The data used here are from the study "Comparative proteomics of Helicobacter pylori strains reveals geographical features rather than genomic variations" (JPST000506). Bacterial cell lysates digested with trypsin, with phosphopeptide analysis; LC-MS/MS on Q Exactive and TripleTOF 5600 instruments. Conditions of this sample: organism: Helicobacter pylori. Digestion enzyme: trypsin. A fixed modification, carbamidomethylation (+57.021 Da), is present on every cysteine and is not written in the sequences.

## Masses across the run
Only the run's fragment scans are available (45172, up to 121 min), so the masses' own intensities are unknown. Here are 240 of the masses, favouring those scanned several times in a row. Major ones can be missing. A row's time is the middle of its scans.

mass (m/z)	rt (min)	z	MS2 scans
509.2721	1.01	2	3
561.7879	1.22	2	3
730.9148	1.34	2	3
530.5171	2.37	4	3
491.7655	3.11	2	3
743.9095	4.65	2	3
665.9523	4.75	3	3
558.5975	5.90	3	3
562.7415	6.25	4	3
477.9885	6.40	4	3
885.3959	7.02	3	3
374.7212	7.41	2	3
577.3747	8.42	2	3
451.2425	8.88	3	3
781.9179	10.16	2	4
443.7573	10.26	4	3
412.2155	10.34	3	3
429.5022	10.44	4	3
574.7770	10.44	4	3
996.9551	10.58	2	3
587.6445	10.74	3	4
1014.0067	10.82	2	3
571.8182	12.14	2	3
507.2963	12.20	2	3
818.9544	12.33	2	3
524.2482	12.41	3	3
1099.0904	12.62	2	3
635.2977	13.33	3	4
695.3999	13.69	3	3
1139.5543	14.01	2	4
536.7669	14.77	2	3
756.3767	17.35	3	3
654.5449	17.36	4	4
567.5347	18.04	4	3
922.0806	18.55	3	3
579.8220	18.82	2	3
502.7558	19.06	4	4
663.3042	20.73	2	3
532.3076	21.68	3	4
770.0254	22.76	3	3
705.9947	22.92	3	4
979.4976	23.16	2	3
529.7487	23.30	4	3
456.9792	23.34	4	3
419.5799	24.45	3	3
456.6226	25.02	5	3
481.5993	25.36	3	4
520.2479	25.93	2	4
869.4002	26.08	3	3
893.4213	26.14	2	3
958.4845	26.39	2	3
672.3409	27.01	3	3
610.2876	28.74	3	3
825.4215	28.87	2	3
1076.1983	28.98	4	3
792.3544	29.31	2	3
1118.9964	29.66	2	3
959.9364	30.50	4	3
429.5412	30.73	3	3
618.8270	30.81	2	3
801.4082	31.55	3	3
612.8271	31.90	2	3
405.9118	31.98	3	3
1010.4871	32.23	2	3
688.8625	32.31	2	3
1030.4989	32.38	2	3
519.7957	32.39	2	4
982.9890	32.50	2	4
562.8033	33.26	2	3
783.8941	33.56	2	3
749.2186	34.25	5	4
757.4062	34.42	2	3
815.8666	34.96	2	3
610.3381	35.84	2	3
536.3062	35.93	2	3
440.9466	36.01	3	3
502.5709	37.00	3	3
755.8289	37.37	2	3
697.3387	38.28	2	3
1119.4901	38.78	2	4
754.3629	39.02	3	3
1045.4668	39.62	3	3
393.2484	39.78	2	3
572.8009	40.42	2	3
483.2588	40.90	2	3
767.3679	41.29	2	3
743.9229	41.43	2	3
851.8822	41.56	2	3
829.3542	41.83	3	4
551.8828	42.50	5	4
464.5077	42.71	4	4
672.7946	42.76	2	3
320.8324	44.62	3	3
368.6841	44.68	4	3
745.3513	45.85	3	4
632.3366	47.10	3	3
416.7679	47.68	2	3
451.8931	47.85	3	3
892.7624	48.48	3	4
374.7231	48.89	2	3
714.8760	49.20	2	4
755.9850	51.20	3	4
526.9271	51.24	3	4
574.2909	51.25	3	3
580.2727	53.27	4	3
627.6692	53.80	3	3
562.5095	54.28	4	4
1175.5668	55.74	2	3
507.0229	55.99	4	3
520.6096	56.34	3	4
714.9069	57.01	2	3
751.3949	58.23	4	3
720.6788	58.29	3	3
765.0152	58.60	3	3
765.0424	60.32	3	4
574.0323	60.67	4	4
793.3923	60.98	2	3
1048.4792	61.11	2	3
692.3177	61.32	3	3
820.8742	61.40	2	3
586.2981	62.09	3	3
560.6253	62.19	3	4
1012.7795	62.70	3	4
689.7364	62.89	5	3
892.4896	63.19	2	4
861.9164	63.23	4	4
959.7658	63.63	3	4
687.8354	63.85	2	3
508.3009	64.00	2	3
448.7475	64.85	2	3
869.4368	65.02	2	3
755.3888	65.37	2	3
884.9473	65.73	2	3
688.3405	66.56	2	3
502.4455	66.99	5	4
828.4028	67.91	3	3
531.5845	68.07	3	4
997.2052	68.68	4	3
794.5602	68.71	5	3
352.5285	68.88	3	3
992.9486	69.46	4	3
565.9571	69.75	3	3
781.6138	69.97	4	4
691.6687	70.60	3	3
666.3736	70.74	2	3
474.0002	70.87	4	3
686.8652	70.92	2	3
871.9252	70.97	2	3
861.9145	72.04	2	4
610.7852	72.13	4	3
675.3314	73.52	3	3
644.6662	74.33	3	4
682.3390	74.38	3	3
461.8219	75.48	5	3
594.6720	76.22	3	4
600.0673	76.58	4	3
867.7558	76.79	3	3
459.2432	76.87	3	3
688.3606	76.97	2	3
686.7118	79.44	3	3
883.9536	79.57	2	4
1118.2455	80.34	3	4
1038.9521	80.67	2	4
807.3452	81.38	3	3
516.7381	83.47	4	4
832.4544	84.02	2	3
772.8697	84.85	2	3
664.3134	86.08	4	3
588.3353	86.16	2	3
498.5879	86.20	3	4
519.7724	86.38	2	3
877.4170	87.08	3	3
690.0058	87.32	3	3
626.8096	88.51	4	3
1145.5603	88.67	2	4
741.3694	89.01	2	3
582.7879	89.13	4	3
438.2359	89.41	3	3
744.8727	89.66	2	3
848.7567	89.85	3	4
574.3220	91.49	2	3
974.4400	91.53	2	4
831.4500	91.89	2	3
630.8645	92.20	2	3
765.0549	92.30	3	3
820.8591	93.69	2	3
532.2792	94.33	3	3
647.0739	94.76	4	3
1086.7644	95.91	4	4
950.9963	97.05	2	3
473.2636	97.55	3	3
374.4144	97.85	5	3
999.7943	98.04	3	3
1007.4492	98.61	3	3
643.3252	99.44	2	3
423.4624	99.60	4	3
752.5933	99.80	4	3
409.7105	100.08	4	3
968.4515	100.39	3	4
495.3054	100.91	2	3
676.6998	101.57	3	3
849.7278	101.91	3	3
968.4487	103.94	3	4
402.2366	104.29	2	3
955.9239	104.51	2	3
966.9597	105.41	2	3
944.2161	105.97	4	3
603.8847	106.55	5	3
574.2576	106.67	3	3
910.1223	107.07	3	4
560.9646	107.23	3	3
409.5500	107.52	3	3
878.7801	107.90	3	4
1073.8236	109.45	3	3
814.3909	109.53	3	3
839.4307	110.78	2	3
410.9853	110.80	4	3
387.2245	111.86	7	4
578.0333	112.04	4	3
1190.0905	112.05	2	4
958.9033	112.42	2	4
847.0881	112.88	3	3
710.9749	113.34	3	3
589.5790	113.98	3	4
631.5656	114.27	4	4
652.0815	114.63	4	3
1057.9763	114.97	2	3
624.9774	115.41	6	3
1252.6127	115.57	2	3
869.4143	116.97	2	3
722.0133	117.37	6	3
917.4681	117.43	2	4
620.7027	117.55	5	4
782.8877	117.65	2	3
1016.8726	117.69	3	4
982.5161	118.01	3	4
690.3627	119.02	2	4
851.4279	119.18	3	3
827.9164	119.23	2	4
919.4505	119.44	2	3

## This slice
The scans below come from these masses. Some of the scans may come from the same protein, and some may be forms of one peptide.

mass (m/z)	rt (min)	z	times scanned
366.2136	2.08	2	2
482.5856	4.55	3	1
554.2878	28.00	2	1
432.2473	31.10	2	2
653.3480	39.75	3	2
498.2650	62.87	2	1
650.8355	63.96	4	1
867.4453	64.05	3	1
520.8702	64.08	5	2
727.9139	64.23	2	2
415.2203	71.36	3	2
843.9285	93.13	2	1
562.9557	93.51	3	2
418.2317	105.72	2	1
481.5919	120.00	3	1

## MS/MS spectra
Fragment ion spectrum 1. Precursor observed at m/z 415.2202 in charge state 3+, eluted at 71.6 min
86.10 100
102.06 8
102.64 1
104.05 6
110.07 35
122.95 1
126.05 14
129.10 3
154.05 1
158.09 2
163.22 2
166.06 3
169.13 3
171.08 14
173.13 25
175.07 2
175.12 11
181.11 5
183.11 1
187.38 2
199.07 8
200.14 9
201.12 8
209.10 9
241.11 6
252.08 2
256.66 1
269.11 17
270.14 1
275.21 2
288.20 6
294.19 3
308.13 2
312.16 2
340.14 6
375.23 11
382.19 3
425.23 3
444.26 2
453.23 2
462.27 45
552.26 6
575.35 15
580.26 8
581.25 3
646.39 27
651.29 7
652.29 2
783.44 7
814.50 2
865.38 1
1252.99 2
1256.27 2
Sequences that fit:
- ESLMHAISSIR [secure]
Identified fragments: 86.10 [Imm-L/I], 102.06 [a1], 104.05 [Imm-M], 110.07 [Imm-H], 158.09 [y1-17], 173.13 [internal SL-28], 175.07 [internal SS], 175.12 [y1], 181.11 [internal HA-28], 183.11 [internal SL-18], 199.07 [b2-18], 201.12 [internal SL], 209.10 [internal HA], 241.11 [internal MH-28], 269.11 [internal MH], 288.20 [y2], 312.16 [b3-18], 340.14 [internal MHA], 375.23 [y3], 382.19 [internal LMH], 444.26 [y4-18], 453.23 [internal LMHA], 462.27 [y4], 575.35 [y5], 580.26 [b5-18], 646.39 [y6], 651.29 [b6-18], 783.44 [y7]

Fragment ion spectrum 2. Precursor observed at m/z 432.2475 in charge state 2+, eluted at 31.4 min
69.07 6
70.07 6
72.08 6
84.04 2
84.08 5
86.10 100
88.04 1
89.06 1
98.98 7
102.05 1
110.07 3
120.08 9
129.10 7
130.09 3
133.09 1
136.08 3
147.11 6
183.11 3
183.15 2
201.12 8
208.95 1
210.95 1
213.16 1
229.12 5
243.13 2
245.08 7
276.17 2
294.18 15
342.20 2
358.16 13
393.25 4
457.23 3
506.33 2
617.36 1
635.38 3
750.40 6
Sequences that fit:
- DIEVLFK [secure]
Identified fragments: 72.08 [Imm-V], 84.04 [Imm-E-18], 84.08 [Imm-K-17], 86.10 [Imm-L/I], 88.04 [a1], 102.05 [Imm-E], 120.08 [Imm-F], 129.10 [y1-18], 130.09 [y1-17], 147.11 [y1], 201.12 [a2], 213.16 [internal VL], 229.12 [b2], 243.13 [internal IE], 276.17 [y2-18], 294.18 [y2], 342.20 [internal IEV], 358.16 [b3], 457.23 [b4], 506.33 [y4], 617.36 [y5-18], 635.38 [y5]

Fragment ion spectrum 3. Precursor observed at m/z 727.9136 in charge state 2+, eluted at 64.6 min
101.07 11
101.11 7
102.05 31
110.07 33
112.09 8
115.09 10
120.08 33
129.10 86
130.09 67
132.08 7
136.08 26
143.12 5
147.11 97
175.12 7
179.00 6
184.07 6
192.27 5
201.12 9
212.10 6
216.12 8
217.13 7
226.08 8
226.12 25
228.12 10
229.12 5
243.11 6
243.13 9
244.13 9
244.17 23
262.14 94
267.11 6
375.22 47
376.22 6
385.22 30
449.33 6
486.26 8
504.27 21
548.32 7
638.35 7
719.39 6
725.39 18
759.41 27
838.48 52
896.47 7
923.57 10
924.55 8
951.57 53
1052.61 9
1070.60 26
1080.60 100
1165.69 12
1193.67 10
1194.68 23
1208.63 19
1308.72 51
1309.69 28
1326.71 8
Sequences that fit:
- EVRPGVSLLELDK [secure]
Identified fragments: 101.11 [Imm-K], 102.05 [a1], 112.09 [Imm-R-17], 129.10 [y1-18], 130.09 [y1-17], 147.11 [y1], 201.12 [a2], 229.12 [b2], 243.13 [internal LE], 244.13 [y2-18], 262.14 [y2], 375.22 [y3], 385.22 [b3], 486.26 [y4-18], 504.27 [y4], 638.35 [b6], 719.39 [parent-17(2+)], 725.39 [b7], 838.48 [b8], 923.57 [a9], 951.57 [b9], 1052.61 [y10-18], 1070.60 [y10], 1080.60 [b10], 1165.69 [a11], 1193.67 [b11], 1308.72 [b12]

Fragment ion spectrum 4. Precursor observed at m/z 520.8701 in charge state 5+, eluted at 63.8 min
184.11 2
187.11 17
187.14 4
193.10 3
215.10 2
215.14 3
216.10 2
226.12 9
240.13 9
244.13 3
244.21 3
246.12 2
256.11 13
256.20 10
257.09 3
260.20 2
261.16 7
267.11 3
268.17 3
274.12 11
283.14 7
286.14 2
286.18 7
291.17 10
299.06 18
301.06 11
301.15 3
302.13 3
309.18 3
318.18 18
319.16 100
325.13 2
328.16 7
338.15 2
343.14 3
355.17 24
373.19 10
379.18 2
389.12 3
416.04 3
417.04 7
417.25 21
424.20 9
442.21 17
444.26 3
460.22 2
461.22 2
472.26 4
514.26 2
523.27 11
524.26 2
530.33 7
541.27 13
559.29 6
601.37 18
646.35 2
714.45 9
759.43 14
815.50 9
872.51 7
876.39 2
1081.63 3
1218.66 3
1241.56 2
Sequences that fit:
- WSVVSVDGLNTSHHEHTIAIVGNK [secure]
Identified fragments: 244.13 [y2-17], 246.12 [a2], 256.11 [b2-18], 261.16 [y2], 268.17 [internal SVV-18], 274.12 [b2], 286.18 [internal SVV], 301.15 [y3-17], 302.13 [internal SVD], 318.18 [y3], 355.17 [b3-18], 373.19 [b3], 417.25 [y4], 444.26 [a4], 472.26 [b4], 530.33 [y5], 541.27 [b5-18], 559.29 [b5], 601.37 [y6], 714.45 [y7], 815.50 [y8], 1218.66 [y11]

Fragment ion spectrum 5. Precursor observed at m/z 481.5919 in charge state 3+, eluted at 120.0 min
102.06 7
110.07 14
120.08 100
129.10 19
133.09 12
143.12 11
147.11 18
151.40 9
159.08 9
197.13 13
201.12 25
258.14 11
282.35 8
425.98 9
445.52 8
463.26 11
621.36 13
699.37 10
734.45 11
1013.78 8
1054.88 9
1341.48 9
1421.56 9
Sequences that fit: no peptide assigned

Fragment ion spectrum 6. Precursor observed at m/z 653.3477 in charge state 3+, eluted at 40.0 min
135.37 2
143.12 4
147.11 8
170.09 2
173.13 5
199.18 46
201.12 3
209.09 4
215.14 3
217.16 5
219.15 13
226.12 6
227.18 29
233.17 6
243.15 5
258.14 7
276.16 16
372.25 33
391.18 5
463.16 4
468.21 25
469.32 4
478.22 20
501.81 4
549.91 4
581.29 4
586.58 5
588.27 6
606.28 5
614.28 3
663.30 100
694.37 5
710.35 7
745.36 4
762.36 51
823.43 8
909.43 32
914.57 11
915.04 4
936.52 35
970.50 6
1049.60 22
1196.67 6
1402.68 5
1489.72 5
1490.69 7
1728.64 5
Sequences that fit:
- ILNKPPSADLFVGQSDEK [secure]
Identified fragments: 147.11 [y1], 199.18 [a2], 227.18 [b2], 243.15 [internal NK], 258.14 [y2-18], 276.16 [y2], 391.18 [y3], 468.21 [internal PPSAD], 469.32 [b4], 478.22 [y4], 581.29 [internal PPSADL], 588.27 [y5-18], 606.28 [y5], 663.30 [y6], 745.36 [y14(2+)], 762.36 [y7], 909.43 [y8], 936.52 [b9], 1049.60 [b10], 1196.67 [b11], 1489.72 [y14]

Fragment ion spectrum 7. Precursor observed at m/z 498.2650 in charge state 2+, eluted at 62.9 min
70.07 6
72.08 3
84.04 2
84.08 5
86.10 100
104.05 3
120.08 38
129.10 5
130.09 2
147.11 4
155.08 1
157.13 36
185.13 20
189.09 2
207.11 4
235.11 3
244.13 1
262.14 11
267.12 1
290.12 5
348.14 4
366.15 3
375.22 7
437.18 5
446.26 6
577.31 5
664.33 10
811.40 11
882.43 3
Sequences that fit:
- LAFSMAIDK [secure]
Identified fragments: 84.08 [Imm-K-17], 86.10 [Imm-L/I], 104.05 [Imm-M], 120.08 [Imm-F], 129.10 [y1-18], 130.09 [y1-17], 147.11 [y1], 157.13 [a2], 185.13 [b2], 207.11 [internal FS-28], 235.11 [internal FS], 244.13 [y2-18], 262.14 [y2], 290.12 [internal SMA], 348.14 [internal FSM-18], 366.15 [internal FSM], 375.22 [y3], 437.18 [internal AFSM], 446.26 [y4], 577.31 [y5], 664.33 [y6], 811.40 [y7], 882.43 [y8]

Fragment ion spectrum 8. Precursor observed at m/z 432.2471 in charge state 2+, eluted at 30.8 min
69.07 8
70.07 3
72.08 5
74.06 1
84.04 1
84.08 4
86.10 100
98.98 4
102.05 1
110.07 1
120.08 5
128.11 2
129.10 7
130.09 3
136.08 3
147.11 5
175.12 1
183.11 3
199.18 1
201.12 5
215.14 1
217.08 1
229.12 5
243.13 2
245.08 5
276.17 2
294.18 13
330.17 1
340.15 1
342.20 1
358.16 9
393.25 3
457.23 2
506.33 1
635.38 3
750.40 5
The same precursor as scan 2. The peaks in common include scan 2's b2, b3, b4, y1, y2, y4 and y5.
Sequences that fit:
- DIEVLFK [secure]
Identified fragments: 72.08 [Imm-V], 84.04 [Imm-E-18], 84.08 [Imm-K-17], 86.10 [Imm-L/I], 102.05 [Imm-E], 120.08 [Imm-F], 129.10 [y1-18], 130.09 [y1-17], 147.11 [y1], 201.12 [a2], 215.14 [internal IE-28], 229.12 [b2], 243.13 [internal IE], 276.17 [y2-18], 294.18 [y2], 330.17 [a3], 340.15 [b3-18], 342.20 [internal IEV], 358.16 [b3], 457.23 [b4], 506.33 [y4], 635.38 [y5]

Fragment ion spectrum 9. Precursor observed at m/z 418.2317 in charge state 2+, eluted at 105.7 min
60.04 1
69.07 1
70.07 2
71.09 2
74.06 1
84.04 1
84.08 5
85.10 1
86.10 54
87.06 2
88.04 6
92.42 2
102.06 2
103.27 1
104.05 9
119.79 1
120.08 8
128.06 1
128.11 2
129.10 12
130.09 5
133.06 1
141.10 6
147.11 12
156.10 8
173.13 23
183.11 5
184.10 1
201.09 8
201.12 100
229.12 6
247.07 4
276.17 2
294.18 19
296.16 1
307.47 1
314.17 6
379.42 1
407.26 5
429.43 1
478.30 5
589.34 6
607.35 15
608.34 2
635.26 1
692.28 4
Sequences that fit:
- DIEALFK [probable]
Identified fragments: 84.04 [Imm-E-18], 84.08 [Imm-K-17], 86.10 [Imm-L/I], 88.04 [a1], 102.06 [Imm-E], 120.08 [Imm-F], 129.10 [y1-18], 130.09 [y1-17], 147.11 [y1], 201.09 [internal EA], 201.12 [a2], 229.12 [b2], 276.17 [y2-18], 294.18 [y2], 296.16 [internal IEA-18], 314.17 [internal IEA], 407.26 [y3], 478.30 [y4], 589.34 [y5-18], 607.35 [y5]

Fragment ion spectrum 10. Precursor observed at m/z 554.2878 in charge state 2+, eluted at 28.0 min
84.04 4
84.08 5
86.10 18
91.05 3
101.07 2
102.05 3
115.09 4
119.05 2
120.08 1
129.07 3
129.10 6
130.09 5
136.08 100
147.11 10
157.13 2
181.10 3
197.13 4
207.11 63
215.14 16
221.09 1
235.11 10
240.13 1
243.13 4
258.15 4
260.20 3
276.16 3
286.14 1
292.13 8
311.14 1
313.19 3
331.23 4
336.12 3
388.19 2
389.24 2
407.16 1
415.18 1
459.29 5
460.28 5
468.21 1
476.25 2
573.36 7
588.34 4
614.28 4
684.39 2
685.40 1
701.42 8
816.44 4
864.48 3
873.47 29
Sequences that fit:
- AYGDLEQALK [secure]
Identified fragments: 84.04 [Imm-E-18], 84.08 [Imm-K-17], 86.10 [Imm-L/I], 101.07 [Imm-Q], 102.05 [Imm-E], 129.10 [y1-18], 130.09 [y1-17], 136.08 [Imm-Y], 147.11 [y1], 207.11 [a2], 215.14 [internal LE-28], 221.09 [internal YG], 235.11 [b2], 243.13 [internal LE], 260.20 [y2], 286.14 [internal GDL], 292.13 [b3], 313.19 [internal QAL], 331.23 [y3], 336.12 [internal YGD], 407.16 [b4], 415.18 [internal GDLE], 459.29 [y4], 588.34 [y5], 684.39 [y6-17], 701.42 [y6], 816.44 [y7], 873.47 [y8]

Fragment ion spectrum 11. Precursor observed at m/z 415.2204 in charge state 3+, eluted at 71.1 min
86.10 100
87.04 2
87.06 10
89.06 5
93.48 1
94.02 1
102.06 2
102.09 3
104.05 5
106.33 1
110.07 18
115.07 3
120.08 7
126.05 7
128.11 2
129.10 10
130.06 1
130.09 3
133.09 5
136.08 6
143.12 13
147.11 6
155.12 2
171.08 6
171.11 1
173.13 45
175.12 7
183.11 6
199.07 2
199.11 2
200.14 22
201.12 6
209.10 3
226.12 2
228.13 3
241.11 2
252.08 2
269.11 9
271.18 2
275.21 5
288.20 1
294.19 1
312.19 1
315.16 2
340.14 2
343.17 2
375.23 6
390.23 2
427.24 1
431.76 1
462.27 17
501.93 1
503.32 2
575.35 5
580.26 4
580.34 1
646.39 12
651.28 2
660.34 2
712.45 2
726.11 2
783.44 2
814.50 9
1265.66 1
Same precursor as scan 1. The peaks in common include that scan's y1, y2, y3, y4, y5, y6 and y7.
Sequences that fit:
- ESLMHAISSIR [secure]
Identified fragments: 86.10 [Imm-L/I], 102.06 [a1], 104.05 [Imm-M], 110.07 [Imm-H], 173.13 [internal SL-28], 175.12 [y1], 183.11 [internal SL-18], 199.07 [b2-18], 201.12 [internal SL], 209.10 [internal HA], 241.11 [internal MH-28], 269.11 [internal MH], 271.18 [y2-17], 288.20 [y2], 340.14 [internal MHA], 375.23 [y3], 462.27 [y4], 575.35 [y5], 580.26 [b5-18], 646.39 [y6], 651.28 [b6-18], 783.44 [y7]

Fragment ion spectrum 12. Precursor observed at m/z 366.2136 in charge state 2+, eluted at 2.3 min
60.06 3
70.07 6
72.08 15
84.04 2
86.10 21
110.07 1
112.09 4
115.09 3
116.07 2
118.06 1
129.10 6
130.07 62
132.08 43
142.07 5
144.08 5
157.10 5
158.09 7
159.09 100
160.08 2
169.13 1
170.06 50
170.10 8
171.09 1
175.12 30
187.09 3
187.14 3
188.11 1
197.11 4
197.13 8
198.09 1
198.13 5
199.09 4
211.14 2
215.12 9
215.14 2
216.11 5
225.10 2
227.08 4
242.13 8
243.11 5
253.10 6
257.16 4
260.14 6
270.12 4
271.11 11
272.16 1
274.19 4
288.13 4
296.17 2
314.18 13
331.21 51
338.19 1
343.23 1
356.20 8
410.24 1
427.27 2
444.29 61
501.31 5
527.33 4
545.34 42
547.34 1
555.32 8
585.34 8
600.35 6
Sequences that fit: unknown

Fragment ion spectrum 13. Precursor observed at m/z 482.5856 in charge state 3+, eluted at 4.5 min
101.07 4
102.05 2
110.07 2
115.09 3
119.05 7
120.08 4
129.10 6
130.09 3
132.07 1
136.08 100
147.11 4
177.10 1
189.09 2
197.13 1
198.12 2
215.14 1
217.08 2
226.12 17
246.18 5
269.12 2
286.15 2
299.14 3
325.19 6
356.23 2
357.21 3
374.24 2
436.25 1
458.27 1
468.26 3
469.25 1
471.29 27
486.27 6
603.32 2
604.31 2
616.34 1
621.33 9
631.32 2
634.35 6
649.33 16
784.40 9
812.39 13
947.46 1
Sequences that fit:
- ERLSYYYPQVK [secure]
Identified fragments: 101.07 [Imm-Q], 102.05 [a1], 129.10 [y1-18], 130.09 [y1-17], 136.08 [Imm-Y], 147.11 [y1], 198.12 [internal PQ-28], 226.12 [internal PQ], 246.18 [y2], 269.12 [b2-17], 286.15 [b2], 325.19 [internal PQV], 356.23 [y3-18], 357.21 [y3-17], 374.24 [y3], 458.27 [a4], 468.26 [b4-18], 471.29 [y4], 486.27 [b4], 621.33 [a5], 631.32 [b5-18], 634.35 [y5], 649.33 [b5], 784.40 [a6], 812.39 [b6]

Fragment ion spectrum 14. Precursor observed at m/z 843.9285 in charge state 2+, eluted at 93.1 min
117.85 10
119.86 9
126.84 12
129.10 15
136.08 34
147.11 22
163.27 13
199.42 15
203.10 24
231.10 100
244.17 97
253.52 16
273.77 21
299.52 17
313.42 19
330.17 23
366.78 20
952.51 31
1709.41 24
Sequences that fit:
- TEVYELACHLNIPK [probable]
Identified fragments: 129.10 [y1-18], 136.08 [Imm-Y], 147.11 [y1], 203.10 [a2], 231.10 [b2], 244.17 [y2], 330.17 [b3], 952.51 [y8]

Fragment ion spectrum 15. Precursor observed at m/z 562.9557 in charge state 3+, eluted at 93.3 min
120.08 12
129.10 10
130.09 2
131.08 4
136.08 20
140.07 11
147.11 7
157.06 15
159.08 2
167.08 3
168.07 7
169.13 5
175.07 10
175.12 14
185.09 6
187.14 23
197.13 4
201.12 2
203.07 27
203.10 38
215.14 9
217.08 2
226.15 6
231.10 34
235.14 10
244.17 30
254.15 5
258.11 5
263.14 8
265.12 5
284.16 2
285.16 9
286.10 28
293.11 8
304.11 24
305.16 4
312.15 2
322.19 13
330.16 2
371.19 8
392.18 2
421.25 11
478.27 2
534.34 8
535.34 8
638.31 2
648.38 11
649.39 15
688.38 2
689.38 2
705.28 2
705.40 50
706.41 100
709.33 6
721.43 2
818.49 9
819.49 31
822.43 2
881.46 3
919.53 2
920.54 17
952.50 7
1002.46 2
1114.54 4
Same neutral mass as scan 14, at another charge and at about the same time. Shared peaks include scan 14's b2, b3, y1, y2 and y8.
Sequences that fit:
- TEVYELACHLNIPK [secure]
Identified fragments: 129.10 [y1-18], 130.09 [y1-17], 136.08 [Imm-Y], 147.11 [y1], 203.10 [a2], 226.15 [y2-18], 231.10 [b2], 244.17 [y2], 312.15 [b3-18], 330.16 [b3], 721.43 [y6], 881.46 [y7], 952.50 [y8]

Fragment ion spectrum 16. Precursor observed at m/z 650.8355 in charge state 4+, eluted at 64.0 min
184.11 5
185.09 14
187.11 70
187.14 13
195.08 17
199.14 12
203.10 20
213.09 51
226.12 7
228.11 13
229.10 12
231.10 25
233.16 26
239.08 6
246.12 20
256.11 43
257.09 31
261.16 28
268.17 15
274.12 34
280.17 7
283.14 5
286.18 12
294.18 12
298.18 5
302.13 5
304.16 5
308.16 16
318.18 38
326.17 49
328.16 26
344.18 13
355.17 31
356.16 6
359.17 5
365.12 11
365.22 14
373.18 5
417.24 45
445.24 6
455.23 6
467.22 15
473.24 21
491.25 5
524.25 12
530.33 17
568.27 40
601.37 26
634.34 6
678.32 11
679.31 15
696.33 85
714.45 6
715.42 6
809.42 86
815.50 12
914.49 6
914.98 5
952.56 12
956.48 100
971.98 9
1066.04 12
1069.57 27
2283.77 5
The same neutral mass as scan 4, at another charge and at about the same time. The peaks in common include that scan's b3, y2, y3, y4, y5, y6, y7 and y8.
Sequences that fit:
- WSVVSVDGLNTSHHEHTIAIVGNK [secure]
Identified fragments: 246.12 [a2], 256.11 [b2-18], 261.16 [y2], 268.17 [internal SVV-18], 274.12 [b2], 286.18 [internal SVV], 302.13 [internal SVD], 318.18 [y3], 355.17 [b3-18], 373.18 [b3], 417.24 [y4], 530.33 [y5], 601.37 [y6], 714.45 [y7], 815.50 [y8], 952.56 [y9], 971.98 [y18(2+)]

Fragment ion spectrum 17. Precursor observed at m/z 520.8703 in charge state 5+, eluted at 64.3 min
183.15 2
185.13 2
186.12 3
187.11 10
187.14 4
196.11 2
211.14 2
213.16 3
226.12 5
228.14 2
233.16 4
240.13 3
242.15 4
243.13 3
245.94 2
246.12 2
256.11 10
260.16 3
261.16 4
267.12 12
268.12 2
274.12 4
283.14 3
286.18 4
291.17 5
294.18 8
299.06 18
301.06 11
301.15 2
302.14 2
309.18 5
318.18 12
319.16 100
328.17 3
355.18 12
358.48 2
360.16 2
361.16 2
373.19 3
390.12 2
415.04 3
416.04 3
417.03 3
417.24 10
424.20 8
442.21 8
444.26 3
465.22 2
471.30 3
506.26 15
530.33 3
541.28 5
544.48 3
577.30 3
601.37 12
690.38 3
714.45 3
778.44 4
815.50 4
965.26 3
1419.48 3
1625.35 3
Same precursor as scan 4. Shared peaks include that scan's b3, y2, y3, y4, y5, y6, y7 and y8.
Sequences that fit:
- WSVVSVDGLNTSHHEHTIAIVGNK [probable]
Identified fragments: 246.12 [a2], 256.11 [b2-18], 261.16 [y2], 274.12 [b2], 286.18 [internal SVV], 301.15 [y3-17], 302.14 [internal SVD], 318.18 [y3], 355.18 [b3-18], 373.19 [b3], 417.24 [y4], 530.33 [y5], 541.28 [b5-18], 601.37 [y6], 714.45 [y7], 815.50 [y8]

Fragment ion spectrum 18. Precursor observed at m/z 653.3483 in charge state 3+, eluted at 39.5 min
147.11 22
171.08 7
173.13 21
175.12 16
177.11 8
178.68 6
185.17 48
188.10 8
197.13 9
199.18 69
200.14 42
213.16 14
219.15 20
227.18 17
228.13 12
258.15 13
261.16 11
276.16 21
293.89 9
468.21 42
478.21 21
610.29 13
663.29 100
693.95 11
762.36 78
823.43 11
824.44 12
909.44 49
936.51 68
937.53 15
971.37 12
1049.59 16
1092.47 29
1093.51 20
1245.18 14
Same precursor as scan 6. Shared peaks include scan 6's b9, b10, y1, y2, y4, y6, y7 and y8.
Sequences that fit:
- ILNKPPSADLFVGQSDEK [probable]
Identified fragments: 147.11 [y1], 199.18 [a2], 200.14 [internal LN-28], 227.18 [b2], 228.13 [internal LN], 258.15 [y2-18], 261.16 [internal LF], 276.16 [y2], 468.21 [internal PPSAD], 478.21 [y4], 663.29 [y6], 762.36 [y7], 909.44 [y8], 936.51 [b9], 1049.59 [b10]

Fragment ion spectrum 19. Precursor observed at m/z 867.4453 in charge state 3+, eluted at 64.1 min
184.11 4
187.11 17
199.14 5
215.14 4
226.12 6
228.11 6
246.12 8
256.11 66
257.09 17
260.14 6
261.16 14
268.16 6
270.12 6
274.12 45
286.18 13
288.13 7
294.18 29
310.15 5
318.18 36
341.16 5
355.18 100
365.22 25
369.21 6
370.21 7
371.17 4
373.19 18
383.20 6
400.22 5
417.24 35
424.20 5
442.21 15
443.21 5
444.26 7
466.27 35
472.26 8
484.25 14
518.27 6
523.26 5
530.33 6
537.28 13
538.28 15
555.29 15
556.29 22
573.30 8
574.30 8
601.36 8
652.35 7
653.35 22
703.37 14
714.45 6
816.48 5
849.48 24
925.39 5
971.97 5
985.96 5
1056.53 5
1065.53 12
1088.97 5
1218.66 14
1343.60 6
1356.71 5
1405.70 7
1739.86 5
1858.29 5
Same neutral mass as scan 4, at another charge and at about the same time. Recurring here: that scan's b4, y2, y3, y4, y5, y6, y7 and y11.
Sequences that fit:
- WSVVSVDGLNTSHHEHTIAIVGNK [probable]
Identified fragments: 187.11 [internal SV], 199.14 [internal VV], 215.14 [internal TI], 246.12 [a2], 256.11 [b2-18], 261.16 [y2], 268.16 [internal SVV-18], 274.12 [b2], 286.18 [internal SVV], 318.18 [y3], 355.18 [b3-18], 373.19 [b3], 400.22 [y4-17], 417.24 [y4], 444.26 [a4], 472.26 [b4], 530.33 [y5], 601.36 [y6], 714.45 [y7], 971.97 [y18(2+)], 1056.53 [y20-17(2+)], 1218.66 [y11]

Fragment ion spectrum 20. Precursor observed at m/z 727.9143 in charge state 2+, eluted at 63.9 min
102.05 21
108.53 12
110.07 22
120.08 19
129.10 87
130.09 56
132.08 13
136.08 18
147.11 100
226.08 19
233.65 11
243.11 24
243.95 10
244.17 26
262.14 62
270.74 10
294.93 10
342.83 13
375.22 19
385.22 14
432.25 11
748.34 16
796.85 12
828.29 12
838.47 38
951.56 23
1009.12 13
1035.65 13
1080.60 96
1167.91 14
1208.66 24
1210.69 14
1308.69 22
The same precursor as scan 3. The peaks in common include scan 3's b3, b8, b9, b10, b12, y1, y2 and y3.
Sequences that fit:
- EVRPGVSLLELDK [secure]
Identified fragments: 102.05 [a1], 129.10 [y1-18], 130.09 [y1-17], 147.11 [y1], 262.14 [y2], 375.22 [y3], 385.22 [b3], 838.47 [b8], 951.56 [b9], 1080.60 [b10], 1308.69 [b12]

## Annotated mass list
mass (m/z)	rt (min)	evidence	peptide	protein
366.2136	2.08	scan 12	unknown	-
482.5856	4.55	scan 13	ERLSYYYPQVK	cagM
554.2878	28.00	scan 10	AYGDLEQALK	cagM
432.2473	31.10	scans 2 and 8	DIEVLFK	a variant or close relative of nadE
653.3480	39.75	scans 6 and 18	ILNKPPSADLFVGQSDEK	nadE
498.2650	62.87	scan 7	LAFSMAIDK	cagM
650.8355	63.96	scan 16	WSVVSVDGLNTSHHEHTIAIVGNK	map
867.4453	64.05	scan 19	WSVVSVDGLNTSHHEHTIAIVGNK	map
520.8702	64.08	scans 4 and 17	WSVVSVDGLNTSHHEHTIAIVGNK	map
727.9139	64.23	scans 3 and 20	EVRPGVSLLELDK	map
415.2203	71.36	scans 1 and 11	ESLMHAISSIR	map
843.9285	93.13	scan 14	TEVYELACHLNIPK	nadE
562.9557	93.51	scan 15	TEVYELACHLNIPK	nadE
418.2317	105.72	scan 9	DIEALFK	nadE
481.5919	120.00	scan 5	unknown	-

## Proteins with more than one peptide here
- Scans 1, 3, 4, 11, 16, 17, 19 and 20: 3 peptides of Methionine aminopeptidase (map, Q9ZJT0). These scans cover residues 31-43, 129-139 and 223-246 of its 253 residues.
- Scans 2, 6, 8, 9, 14, 15 and 18: 4 peptides of NH(3)-dependent NAD(+) synthetase (nadE, A0AAW8XD34) or of its close relatives.
- Scans 7, 10 and 13: 3 peptides of Type IV secretion system apparatus protein CagM (cagM, A0AB37UXI4). These scans cover residues 108-117, 145-155 and 253-261 of its 376 residues.